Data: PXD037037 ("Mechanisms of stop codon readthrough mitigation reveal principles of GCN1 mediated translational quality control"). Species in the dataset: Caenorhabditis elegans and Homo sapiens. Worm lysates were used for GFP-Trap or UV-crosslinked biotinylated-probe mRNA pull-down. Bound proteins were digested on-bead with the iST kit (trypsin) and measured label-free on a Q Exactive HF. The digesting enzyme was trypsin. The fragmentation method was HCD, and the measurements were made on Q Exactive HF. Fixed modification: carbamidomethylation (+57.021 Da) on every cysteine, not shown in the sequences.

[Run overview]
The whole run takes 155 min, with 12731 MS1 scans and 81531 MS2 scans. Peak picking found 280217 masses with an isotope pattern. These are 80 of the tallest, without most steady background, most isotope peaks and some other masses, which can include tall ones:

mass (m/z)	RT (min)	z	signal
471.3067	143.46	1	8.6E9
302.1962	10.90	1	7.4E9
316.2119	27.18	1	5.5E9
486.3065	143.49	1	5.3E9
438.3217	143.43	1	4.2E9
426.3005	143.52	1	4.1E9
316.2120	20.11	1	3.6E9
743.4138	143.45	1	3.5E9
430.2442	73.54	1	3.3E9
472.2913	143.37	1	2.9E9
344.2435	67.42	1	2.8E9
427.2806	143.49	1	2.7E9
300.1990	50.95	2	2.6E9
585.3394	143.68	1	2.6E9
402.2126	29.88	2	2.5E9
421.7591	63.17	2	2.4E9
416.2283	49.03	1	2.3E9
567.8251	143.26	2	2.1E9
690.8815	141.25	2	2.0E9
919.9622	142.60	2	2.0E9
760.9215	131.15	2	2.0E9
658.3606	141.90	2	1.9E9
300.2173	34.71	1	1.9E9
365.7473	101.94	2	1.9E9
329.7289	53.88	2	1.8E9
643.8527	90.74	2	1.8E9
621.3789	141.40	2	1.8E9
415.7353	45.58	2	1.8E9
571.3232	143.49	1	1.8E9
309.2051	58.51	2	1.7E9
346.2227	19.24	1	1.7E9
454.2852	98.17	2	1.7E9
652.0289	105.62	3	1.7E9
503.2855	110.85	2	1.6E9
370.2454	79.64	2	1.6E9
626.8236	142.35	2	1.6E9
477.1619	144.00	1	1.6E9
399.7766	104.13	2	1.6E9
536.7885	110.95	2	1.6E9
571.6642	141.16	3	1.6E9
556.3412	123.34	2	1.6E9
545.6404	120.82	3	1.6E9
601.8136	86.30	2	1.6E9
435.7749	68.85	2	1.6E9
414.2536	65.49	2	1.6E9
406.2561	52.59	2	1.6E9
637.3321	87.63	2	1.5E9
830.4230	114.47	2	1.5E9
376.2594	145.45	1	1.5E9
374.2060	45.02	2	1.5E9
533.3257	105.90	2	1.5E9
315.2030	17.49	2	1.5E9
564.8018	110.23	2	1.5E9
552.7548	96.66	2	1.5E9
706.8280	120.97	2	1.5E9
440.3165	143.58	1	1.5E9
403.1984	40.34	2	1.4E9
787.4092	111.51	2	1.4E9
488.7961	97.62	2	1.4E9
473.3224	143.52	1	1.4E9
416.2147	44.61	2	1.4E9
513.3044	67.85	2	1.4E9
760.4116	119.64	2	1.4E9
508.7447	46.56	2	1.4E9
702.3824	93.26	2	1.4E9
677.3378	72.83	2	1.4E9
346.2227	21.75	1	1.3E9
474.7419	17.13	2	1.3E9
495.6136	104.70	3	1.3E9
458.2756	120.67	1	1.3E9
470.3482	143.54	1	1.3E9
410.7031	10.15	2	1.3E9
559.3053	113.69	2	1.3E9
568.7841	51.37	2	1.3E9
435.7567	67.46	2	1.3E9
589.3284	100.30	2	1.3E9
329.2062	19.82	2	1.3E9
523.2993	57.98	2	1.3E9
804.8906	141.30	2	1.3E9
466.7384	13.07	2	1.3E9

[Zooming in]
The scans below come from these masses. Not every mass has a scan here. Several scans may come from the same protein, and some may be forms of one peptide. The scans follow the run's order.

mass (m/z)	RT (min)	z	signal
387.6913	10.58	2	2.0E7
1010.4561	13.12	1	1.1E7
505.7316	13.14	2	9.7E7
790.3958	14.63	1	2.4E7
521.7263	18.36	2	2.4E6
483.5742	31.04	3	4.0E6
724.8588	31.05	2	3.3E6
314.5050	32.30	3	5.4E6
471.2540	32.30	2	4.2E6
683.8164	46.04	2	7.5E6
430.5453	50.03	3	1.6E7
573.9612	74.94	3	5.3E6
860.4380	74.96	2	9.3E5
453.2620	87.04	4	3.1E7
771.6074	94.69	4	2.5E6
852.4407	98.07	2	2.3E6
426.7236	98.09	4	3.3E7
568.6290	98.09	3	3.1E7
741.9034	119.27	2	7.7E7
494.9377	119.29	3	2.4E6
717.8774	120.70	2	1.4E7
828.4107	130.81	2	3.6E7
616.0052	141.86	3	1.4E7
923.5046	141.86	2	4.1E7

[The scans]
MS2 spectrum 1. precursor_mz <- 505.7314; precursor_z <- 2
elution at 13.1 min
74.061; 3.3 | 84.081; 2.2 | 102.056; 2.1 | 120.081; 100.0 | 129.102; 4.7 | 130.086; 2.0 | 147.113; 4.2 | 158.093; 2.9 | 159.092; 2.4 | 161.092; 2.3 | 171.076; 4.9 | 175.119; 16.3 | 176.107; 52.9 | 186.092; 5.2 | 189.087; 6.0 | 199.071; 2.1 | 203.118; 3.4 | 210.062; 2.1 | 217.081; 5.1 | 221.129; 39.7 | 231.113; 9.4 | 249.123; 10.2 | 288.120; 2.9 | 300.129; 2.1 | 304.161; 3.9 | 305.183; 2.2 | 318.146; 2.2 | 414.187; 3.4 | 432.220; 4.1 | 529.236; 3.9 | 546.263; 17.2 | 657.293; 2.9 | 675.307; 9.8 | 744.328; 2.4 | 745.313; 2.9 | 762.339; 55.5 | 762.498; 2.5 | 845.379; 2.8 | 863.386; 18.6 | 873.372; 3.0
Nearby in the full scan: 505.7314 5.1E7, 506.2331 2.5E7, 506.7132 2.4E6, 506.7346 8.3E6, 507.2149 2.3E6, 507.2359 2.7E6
Ion assignments:
y1 +R: 175.119
y2 +E: 304.161
y3 +Q: 432.220
y4 +N: 546.263
y5 +E: 675.307
y6 +S: 762.339
y7 +T: 863.386
b2 +FT: 249.123
y1-NH3: 158.093
y4-NH3: 529.236
y5-H2O: 657.293
y6-H2O: 744.328
y6-NH3: 745.313
y7-H2O: 845.379
b2-H2O: 231.113
b3-H2O: 318.146
a2: 221.129
TS-CO internal: 161.092
TS-H2O internal: 171.076
TS internal: 189.087
SE-H2O internal: 199.071
SE internal: 217.081
immonium T: 74.061
immonium E: 102.056
immonium F: 120.081
Peptide call: FTSENQER (firm, 99%)

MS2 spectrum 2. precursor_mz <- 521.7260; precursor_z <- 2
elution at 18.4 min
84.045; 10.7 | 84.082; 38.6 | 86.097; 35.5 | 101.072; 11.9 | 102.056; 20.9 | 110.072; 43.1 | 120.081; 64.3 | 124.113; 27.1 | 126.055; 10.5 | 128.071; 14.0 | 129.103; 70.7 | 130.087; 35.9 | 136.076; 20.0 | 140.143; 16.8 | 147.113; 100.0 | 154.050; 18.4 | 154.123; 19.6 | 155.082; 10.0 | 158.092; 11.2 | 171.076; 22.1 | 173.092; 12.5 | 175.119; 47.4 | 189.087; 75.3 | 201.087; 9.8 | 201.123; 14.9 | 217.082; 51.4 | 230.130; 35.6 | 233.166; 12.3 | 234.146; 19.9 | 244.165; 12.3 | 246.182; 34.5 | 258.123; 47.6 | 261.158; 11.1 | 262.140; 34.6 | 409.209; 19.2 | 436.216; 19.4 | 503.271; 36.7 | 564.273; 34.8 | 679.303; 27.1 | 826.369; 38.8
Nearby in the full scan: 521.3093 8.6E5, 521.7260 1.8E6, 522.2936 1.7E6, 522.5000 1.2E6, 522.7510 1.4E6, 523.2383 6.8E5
Ion assignments:
y1 +R: 175.119
y4 +SSS: 436.216
y5 +Q: 564.273
y6 +D: 679.303
y7 +F: 826.369
b2 +SE: 217.082
y1-NH3: 158.092
a2: 189.087
immonium E-H2O: 84.045
immonium Q: 101.072
immonium E: 102.056
immonium F: 120.081
Peptide call: SEFDQSSSR (firm, 99%)

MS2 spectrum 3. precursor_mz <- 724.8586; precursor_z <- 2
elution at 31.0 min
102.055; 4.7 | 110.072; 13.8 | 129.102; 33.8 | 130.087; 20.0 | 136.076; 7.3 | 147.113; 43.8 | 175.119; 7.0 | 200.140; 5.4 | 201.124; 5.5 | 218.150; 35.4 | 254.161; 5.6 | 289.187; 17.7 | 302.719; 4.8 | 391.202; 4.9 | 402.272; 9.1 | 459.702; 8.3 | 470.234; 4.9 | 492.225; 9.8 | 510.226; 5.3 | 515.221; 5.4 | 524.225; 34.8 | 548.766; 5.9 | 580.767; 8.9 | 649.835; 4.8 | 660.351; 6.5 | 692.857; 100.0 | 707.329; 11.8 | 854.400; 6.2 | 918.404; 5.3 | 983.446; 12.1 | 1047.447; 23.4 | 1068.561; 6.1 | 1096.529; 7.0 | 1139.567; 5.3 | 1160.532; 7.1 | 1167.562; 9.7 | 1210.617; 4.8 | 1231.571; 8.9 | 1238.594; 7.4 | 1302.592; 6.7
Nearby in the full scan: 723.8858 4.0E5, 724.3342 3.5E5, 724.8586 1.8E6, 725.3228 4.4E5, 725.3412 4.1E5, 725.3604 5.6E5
Ion assignments:
y1 +K: 147.113
y2 +A: 218.150
y3 +A: 289.187
y4 +L: 402.272
y6 +EE: 660.351
b2 +PR: 254.161
b4 +SE: 470.234
b8: 918.404
b8++: 459.702
b9 +E: 1047.447
b9++: 524.225
b10 +L: 1160.532
b10++: 580.767
b11 +A: 1231.571
b12 +A: 1302.592
y1-H2O: 129.102
y1-NH3: 130.087
y2-H2O: 200.140
y2-NH3: 201.124
b8-CH4SO: 854.400
b9-CH4SO: 983.446
b9-H2O++: 515.221
b10-CH4SO: 1096.529
b11-CH4SO: 1167.562
precursor-CH4SO++: 692.857
immonium E: 102.055
Peptide call: PRSEM[+15.9949]TAEELAAK (firm, 99%)

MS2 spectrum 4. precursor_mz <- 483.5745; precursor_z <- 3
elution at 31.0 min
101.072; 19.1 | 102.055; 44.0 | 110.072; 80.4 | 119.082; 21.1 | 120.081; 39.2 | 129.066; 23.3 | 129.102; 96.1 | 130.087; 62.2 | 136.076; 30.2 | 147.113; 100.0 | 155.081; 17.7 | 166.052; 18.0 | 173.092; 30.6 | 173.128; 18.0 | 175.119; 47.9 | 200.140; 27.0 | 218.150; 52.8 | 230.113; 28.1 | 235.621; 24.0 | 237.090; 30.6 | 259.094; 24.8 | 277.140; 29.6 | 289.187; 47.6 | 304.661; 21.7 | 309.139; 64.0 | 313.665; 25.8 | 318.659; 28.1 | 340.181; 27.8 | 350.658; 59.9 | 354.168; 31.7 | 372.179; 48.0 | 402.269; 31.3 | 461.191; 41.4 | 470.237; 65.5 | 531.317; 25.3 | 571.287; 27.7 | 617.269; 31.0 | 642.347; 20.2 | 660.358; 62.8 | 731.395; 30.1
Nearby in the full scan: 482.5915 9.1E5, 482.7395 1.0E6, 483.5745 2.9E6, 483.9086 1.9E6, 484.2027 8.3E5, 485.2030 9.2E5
The same neutral mass as scan 3, at another charge and at about the same time. Recurring here: scan 3's b4, y1, y2, y3, y4 and y6.
Ion assignments:
y1 +K: 147.113
y2 +A: 218.150
y3 +A: 289.187
y4 +L: 402.269
y5 +E: 531.317
y6 +E: 660.358
y7 +A: 731.395
b4: 470.237
b4++: 235.621
b5 +M[+15.9949]: 617.269
b5++: 309.139
y1-H2O: 129.102
y1-NH3: 130.087
y2-H2O: 200.140
y6-H2O: 642.347
b6-H2O++: 350.658
TA-H2O internal: 155.081
TA internal: 173.092
EE internal: 259.094
EEL-H2O internal: 354.168
EEL internal: 372.179
immonium E: 102.055
Peptide call: PRSEM[+15.9949]TAEELAAK (firm, 99%)

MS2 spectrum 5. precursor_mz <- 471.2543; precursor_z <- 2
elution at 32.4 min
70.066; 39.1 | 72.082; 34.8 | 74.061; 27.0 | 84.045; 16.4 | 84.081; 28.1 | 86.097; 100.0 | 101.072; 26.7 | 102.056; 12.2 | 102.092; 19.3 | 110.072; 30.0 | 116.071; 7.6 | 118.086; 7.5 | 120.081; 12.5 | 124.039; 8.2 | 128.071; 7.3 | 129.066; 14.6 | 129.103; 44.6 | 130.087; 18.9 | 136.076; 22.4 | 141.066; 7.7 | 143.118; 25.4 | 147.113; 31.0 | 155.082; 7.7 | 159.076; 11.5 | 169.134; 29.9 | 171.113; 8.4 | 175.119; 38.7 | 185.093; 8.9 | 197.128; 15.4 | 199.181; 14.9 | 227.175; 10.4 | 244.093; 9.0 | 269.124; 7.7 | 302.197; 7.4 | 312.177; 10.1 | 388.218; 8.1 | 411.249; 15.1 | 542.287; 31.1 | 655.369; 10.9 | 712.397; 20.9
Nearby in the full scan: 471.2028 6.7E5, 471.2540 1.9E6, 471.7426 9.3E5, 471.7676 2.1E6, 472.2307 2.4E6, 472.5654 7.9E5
Ion assignments:
y1 +R: 175.119
y2 +H: 312.177
y3 +V: 411.249
y4 +M: 542.287
y5 +L: 655.369
y6 +G: 712.397
b2 +GA: 129.066
b4-H2O: 269.124
a2: 101.072
TG-H2O internal: 141.066
GL-CO internal: 143.118
TG internal: 159.076
GL internal: 171.113
immonium V: 72.082
immonium T: 74.061
immonium L/I: 86.097
immonium H: 110.072
Peptide call: GATGLMVHR (firm, 99%)

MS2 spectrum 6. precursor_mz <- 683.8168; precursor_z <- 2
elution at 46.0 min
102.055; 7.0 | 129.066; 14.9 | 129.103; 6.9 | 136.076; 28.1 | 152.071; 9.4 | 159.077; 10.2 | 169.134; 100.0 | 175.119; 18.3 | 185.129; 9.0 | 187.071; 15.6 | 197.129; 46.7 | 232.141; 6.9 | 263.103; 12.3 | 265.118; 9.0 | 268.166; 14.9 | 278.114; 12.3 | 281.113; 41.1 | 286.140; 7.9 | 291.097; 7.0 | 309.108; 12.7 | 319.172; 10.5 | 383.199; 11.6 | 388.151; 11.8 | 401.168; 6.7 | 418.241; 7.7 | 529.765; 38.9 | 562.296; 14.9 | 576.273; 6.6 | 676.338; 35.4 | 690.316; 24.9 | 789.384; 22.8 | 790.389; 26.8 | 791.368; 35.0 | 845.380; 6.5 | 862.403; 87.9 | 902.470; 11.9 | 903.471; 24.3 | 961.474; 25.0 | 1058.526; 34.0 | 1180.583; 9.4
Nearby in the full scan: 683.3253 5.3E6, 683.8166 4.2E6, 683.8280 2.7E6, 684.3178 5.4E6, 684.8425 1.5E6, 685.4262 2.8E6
Ion assignments: none made
Peptide call: unassigned

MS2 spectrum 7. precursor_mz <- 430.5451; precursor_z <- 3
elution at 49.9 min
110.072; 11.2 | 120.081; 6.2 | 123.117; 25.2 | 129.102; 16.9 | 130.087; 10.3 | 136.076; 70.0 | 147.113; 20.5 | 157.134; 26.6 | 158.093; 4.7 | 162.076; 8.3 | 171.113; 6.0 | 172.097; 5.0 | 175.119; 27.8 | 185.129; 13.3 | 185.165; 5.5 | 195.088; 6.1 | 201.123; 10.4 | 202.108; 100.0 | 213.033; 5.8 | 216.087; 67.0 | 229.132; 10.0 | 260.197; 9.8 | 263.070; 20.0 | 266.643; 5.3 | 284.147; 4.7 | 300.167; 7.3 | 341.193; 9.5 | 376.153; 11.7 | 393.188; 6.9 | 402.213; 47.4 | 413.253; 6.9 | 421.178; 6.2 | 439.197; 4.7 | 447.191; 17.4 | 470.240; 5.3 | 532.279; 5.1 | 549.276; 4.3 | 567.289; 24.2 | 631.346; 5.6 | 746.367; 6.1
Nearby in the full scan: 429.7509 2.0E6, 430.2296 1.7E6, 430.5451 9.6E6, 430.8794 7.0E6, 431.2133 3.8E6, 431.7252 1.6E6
Ion assignments:
y1 +K: 147.113
y3 +GH: 341.193
y4 +E: 470.240
y5 +P: 567.289
y5++: 284.147
b2 +AI: 185.129
b4 +M[+15.9949]D: 447.191
y1-H2O: 129.102
y1-NH3: 130.087
y5-H2O: 549.276
a2: 157.134
IM[+15.9949]D internal: 376.153
immonium H: 110.072
immonium Y: 136.076
Peptide call: AIM[+15.9949]DIYPEGHK (firm, 99%)

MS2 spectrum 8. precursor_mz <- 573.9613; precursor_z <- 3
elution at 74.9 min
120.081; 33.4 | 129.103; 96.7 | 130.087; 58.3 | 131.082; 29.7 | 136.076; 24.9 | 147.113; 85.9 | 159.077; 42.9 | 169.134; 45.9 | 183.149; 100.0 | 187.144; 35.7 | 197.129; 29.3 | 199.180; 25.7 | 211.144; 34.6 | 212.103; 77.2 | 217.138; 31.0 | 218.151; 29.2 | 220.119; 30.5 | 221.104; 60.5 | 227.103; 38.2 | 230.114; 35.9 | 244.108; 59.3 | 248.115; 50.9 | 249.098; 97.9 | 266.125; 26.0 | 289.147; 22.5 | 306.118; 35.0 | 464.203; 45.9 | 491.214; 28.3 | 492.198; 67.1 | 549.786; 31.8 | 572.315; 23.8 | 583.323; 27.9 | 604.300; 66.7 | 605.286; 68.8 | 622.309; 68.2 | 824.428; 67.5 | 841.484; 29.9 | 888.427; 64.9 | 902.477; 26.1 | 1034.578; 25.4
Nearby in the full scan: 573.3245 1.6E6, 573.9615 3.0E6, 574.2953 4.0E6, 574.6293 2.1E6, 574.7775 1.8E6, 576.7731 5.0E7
Ion assignments:
y1 +K: 147.113
y2 +A: 218.151
y5 +HEV: 583.323
y8 +SAM[+15.9949]: 888.427
y10++ +PI: 549.786
b2 +QH: 266.125
b5 +GWL: 622.309
y1-H2O: 129.103
y1-NH3: 130.087
y8-CH4SO: 824.428
b2-H2O: 248.115
b2-NH3: 249.098
b3-NH3: 306.118
b4-H2O: 491.214
b4-NH3: 492.198
b5-H2O: 604.300
b5-NH3: 605.286
SA-CO internal: 131.082
SA internal: 159.077
LP-CO internal: 183.149
LP internal: 211.144
GW internal: 244.108
Peptide call: QHGWLPISAM[+15.9949]HEVAK (good, 90%)

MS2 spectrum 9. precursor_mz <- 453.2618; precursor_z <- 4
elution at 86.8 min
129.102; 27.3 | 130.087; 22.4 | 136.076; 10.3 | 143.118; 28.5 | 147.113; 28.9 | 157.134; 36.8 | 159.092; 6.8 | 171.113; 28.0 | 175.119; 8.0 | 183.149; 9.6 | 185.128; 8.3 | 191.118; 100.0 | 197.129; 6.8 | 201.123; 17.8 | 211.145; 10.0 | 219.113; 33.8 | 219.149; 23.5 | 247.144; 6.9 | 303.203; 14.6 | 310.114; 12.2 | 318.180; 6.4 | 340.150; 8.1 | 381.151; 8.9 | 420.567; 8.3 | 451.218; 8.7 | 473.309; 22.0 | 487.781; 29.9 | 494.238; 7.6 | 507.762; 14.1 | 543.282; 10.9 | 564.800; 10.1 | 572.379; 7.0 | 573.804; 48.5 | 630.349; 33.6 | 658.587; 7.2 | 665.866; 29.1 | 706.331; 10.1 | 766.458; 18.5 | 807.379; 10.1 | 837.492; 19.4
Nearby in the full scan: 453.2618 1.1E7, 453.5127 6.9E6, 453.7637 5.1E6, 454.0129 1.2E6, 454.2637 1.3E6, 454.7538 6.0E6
Ion assignments: none made
Peptide call: not identified

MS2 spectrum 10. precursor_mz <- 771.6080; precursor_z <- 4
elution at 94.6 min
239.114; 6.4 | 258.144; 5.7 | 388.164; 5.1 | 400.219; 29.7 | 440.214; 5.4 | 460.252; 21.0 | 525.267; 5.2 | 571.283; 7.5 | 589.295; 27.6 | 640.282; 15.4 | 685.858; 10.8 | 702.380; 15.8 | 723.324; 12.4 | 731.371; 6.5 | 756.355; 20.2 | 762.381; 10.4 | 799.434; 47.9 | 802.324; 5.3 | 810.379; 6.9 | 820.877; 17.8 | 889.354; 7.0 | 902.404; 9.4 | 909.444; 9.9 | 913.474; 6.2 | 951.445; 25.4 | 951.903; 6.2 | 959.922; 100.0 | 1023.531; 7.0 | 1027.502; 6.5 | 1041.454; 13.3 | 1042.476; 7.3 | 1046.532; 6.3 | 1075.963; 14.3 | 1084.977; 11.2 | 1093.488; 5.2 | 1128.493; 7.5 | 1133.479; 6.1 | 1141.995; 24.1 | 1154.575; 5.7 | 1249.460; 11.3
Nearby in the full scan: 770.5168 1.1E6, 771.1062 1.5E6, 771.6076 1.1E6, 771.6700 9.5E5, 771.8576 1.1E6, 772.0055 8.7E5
Ion assignments:
y4: 460.252
y5 +E: 589.295
y6 +L: 702.380
y7 +P: 799.434
y7++: 400.219
y8 +N: 913.474
y17++: 1042.476
b7: 723.324
b13++: 756.355
b14++ +E: 820.877
b15++ +Y: 902.404
b16++ +D: 959.922
b16+++: 640.282
b17++ +Y: 1041.454
b18++ +S: 1084.977
b19++ +N: 1141.995
y2-NH3: 258.144
y5-H2O: 571.283
b18-H2O++: 1075.963
b19-NH3++: 1133.479
PLEGQ internal: 525.267
Peptide call: GAHARDDFQERIDEYDYSNPLEGQQK isolated at M+2 (good, 90%)

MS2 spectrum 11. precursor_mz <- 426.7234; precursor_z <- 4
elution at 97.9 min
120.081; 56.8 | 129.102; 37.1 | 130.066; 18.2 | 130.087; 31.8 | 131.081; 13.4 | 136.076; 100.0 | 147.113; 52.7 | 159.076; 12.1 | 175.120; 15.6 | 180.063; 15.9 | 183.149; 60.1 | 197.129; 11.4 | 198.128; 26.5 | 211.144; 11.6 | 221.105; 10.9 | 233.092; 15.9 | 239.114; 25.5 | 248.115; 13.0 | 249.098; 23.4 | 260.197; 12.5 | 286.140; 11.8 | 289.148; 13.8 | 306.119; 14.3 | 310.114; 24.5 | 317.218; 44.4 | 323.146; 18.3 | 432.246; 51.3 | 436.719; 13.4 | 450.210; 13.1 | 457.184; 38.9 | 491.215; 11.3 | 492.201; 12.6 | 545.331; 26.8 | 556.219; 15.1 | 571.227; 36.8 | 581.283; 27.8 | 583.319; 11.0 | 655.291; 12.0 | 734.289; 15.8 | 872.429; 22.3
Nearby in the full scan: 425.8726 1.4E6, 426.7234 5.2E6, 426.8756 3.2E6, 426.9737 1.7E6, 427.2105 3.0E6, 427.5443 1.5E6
Relative to scan 8, this peptide measures about 16.00 Da lighter. The peaks in common include scan 8's y1 and y5. Shifted by that mass: scan 8's y8 to 872.429.
Ion assignments:
y1 +K: 147.113
y3 +VA: 317.218
y5 +HE: 583.319
y8 +SAM: 872.429
y8++: 436.719
b3 +QHG: 323.146
y1-H2O: 129.102
y1-NH3: 130.087
b2-H2O: 248.115
b2-NH3: 249.098
b3-NH3: 306.119
b4-H2O: 491.215
b4-NH3: 492.201
Peptide call: QHGWLPISAMHEVAK (good, 90%)

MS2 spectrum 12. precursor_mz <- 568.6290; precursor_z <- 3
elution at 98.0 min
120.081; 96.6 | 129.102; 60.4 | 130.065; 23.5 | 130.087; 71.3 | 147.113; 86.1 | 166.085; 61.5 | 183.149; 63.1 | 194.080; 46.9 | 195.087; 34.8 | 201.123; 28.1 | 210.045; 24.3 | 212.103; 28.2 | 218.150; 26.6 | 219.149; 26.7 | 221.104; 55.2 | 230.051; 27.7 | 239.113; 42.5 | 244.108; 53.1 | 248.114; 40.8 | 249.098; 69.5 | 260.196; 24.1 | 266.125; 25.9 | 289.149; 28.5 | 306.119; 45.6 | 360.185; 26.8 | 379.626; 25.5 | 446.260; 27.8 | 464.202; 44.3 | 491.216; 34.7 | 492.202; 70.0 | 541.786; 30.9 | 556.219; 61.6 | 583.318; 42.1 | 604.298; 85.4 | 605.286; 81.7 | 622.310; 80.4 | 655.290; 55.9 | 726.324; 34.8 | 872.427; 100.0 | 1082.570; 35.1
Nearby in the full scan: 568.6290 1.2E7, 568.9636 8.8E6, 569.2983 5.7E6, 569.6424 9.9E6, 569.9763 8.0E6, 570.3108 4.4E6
Same neutral mass as scan 11, in a different charge state and at about the same time. The peaks in common include that scan's y1, y5 and y8.
Ion assignments:
y1 +K: 147.113
y2 +A: 218.150
y4 +EV: 446.260
y5 +H: 583.318
y8 +SAM: 872.427
y10 +PI: 1082.570
y10++: 541.786
b2 +QH: 266.125
b5 +GWL: 622.310
b6++ +P: 360.185
y1-H2O: 129.102
y1-NH3: 130.087
y2-NH3: 201.123
b2-H2O: 248.114
b2-NH3: 249.098
b3-NH3: 306.119
b4-H2O: 491.216
b4-NH3: 492.202
b5-H2O: 604.298
b5-NH3: 605.286
HG internal: 195.087
GW internal: 244.108
Peptide call: QHGWLPISAMHEVAK (firm, 99%)

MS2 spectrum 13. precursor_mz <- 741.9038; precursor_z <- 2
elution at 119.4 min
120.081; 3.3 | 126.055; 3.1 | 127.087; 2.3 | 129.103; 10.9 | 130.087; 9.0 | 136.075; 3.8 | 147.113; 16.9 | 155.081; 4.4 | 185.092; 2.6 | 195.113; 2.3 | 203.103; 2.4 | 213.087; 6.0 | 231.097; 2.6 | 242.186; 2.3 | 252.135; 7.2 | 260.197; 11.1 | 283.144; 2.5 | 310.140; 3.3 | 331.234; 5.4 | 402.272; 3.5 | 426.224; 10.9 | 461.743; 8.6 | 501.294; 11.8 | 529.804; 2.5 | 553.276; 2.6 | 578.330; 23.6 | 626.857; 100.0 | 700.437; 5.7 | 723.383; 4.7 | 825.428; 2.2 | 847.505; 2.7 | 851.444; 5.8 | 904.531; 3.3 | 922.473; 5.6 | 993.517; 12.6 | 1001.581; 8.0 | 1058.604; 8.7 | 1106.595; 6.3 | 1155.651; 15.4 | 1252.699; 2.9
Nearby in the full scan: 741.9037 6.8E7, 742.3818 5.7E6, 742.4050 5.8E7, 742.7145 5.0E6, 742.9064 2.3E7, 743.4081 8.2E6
Ion assignments:
y1 +K: 147.113
y2 +L: 260.197
y3 +A: 331.234
y4 +A: 402.272
y7 +GLQ: 700.437
y8 +F: 847.505
y9 +G: 904.531
y10 +P: 1001.581
y10++: 501.294
y11 +G: 1058.604
y11++: 529.804
y12 +P: 1155.651
y12++: 578.330
y13 +P: 1252.699
y13++: 626.857
b2 +ET: 231.097
y1-H2O: 129.103
y1-NH3: 130.087
y2-H2O: 242.186
b2-H2O: 213.087
b3-H2O: 310.140
a2: 203.103
PG-CO internal: 127.087
PG internal: 155.081
PP internal: 195.113
PPG internal: 252.135
PPGPGF internal: 553.276
immonium F: 120.081
Peptide call: ETPPGPGFGLQAALK (firm, 99%)

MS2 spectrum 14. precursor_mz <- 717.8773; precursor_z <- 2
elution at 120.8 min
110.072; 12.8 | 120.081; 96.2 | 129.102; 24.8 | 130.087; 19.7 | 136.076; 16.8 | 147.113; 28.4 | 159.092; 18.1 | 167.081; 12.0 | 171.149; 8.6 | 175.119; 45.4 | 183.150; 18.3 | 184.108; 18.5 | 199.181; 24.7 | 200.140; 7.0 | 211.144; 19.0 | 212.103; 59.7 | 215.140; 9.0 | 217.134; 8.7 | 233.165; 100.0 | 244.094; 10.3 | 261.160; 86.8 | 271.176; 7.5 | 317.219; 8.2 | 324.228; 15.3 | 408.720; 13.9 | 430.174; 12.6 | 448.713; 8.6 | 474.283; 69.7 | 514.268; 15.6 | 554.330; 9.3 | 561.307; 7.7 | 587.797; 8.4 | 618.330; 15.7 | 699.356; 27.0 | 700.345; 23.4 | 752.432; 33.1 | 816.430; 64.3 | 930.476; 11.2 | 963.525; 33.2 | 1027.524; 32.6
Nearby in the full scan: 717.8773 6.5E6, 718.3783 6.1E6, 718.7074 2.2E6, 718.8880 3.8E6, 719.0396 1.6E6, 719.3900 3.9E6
Ion assignments:
y1 +K: 147.113
y3 +AV: 317.219
y5 +PM[+15.9949]: 561.307
y6 +G: 618.330
y8 +PT: 816.430
y8++: 408.720
y9 +N: 930.476
y10 +P: 1027.524
y10++: 514.268
y11++ +F: 587.797
b2 +FL: 261.160
y1-H2O: 129.102
y1-NH3: 130.087
y6-CH4SO: 554.330
y8-CH4SO: 752.432
y10-CH4SO: 963.525
b6-NH3: 699.356
a2: 233.165
PN-CO internal: 184.108
PN internal: 212.103
immonium F: 120.081
Peptide call: FLFPNPTGPM[+15.9949]AVK (firm, 99%)

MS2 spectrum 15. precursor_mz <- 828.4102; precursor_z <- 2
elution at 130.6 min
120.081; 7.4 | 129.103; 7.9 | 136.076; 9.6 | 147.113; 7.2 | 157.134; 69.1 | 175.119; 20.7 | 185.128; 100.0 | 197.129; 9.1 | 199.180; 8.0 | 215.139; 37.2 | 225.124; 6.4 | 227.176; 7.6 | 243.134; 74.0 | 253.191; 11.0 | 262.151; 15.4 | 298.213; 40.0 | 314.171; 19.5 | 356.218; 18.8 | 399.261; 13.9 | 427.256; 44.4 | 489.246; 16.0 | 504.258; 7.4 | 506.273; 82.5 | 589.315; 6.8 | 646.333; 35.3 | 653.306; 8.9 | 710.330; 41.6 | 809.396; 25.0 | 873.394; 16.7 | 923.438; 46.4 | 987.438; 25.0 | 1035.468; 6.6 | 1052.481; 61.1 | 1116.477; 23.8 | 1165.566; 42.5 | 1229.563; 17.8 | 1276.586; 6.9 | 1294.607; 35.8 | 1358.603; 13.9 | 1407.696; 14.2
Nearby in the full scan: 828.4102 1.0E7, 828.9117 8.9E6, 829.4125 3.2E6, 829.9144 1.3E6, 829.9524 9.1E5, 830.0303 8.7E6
Ion assignments:
y1 +R: 175.119
y2 +S: 262.151
y4 +PF: 506.273
y5 +M[+15.9949]: 653.306
y6 +G: 710.330
y7 +Y: 873.394
y8 +N: 987.438
y9 +E: 1116.477
y10 +L: 1229.563
y11 +E: 1358.603
b2 +AI: 185.128
b3 +I: 298.213
b4 +E: 427.256
y4-NH3: 489.246
y6-CH4SO: 646.333
y7-CH4SO: 809.396
y8-CH4SO: 923.438
y9-CH4SO: 1052.481
y10-CH4SO: 1165.566
y11-CH4SO: 1294.607
y12-CH4SO: 1407.696
a2: 157.134
a4: 399.261
II-CO internal: 199.180
IE-CO internal: 215.139
IE-H2O internal: 225.124
II internal: 227.176
IE internal: 243.134
IIE internal: 356.218
immonium F: 120.081
immonium Y: 136.076
Peptide call: AIIELENYGM[+15.9949]PFSR (firm, 99%)

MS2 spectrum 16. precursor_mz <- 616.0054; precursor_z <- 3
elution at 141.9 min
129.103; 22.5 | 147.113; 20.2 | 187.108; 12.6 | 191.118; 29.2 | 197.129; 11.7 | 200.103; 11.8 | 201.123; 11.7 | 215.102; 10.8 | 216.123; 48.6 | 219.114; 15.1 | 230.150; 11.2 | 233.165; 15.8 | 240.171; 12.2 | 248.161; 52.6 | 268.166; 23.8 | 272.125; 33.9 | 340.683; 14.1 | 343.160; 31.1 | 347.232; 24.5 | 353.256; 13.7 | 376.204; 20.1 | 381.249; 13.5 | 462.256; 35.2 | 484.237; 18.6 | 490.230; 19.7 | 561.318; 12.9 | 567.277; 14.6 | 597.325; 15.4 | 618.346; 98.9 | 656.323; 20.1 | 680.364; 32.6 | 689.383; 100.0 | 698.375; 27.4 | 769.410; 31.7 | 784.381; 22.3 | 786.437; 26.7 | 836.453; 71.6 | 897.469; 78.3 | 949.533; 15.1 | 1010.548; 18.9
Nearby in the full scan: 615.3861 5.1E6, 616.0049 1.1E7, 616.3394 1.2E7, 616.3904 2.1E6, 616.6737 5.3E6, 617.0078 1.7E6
Ion assignments:
y1 +K: 147.113
y2 +T: 248.161
y3 +V: 347.232
y4 +D: 462.256
y6 +GV: 618.346
y7 +A: 689.383
y8 +F: 836.453
y9 +I: 949.533
b3 +LPG: 268.166
b4 +I: 381.249
b6 +SE: 597.325
b7 +T: 698.375
b8 +A: 769.410
b9 +Q: 897.469
b10 +I: 1010.548
y1-H2O: 129.103
y2-H2O: 230.150
b7-H2O: 680.364
a3: 240.171
a4: 353.256
VD-CO internal: 187.108
FA-CO internal: 191.118
AQ internal: 200.103
IS internal: 201.123
VD internal: 215.102
FA internal: 219.114
GVD internal: 272.125
AGVD internal: 343.160
PGISE internal: 484.237
Peptide call: LPGISETAQIFAGVDVTK (firm, 98%)

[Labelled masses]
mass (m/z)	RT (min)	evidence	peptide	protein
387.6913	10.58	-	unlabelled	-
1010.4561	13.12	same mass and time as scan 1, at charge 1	FTSENQER	nduv-2
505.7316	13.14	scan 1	FTSENQER	nduv-2
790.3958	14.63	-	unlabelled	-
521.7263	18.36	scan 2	SEFDQSSSR	ain-2
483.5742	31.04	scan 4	PRSEM[+15.9949]TAEELAAK	snr-4
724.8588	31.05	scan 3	PRSEM[+15.9949]TAEELAAK	snr-4
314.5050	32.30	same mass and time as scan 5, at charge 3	GATGLMVHR	nduv-2
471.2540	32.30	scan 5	GATGLMVHR	nduv-2
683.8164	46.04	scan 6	unlabelled	-
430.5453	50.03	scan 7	AIM[+15.9949]DIYPEGHK	nduv-2
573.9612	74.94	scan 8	QHGWLPISAM[+15.9949]HEVAK	nduv-2
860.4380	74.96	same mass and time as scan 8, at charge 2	QHGWLPISAM[+15.9949]HEVAK	nduv-2
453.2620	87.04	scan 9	unlabelled	-
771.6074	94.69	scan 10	GAHARDDFQERIDEYDYSNPLEGQQK isolated at M+2	sdha-2
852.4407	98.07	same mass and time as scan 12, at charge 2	QHGWLPISAMHEVAK	nduv-2
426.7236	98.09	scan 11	QHGWLPISAMHEVAK	nduv-2
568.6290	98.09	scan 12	QHGWLPISAMHEVAK	nduv-2
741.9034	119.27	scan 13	ETPPGPGFGLQAALK	nduv-2
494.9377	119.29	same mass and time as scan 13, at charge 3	ETPPGPGFGLQAALK	nduv-2
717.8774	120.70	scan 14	FLFPNPTGPM[+15.9949]AVK	C52B9.4
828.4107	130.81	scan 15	AIIELENYGM[+15.9949]PFSR	sdha-2
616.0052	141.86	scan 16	LPGISETAQIFAGVDVTK	sdha-2
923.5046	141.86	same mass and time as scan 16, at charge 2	LPGISETAQIFAGVDVTK	sdha-2

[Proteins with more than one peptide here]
- Scans 1, 5, 7, 8, 11, 12 and 13: 5 peptides of Probable NADH dehydrogenase [ubiquinone] flavoprotein 2, mitochondrial (nduv-2, Q20719). These scans cover residues 23-31, 44-51, 54-64, 78-92 and 225-239 of its 239 residues.
- Scans 10, 15 and 16: 3 peptides of Succinate dehydrogenase [ubiquinone] flavoprotein subunit, mitochondrial (sdha-2, O44954). These scans cover residues 123-136, 354-371 and 566-591 of its 640 residues.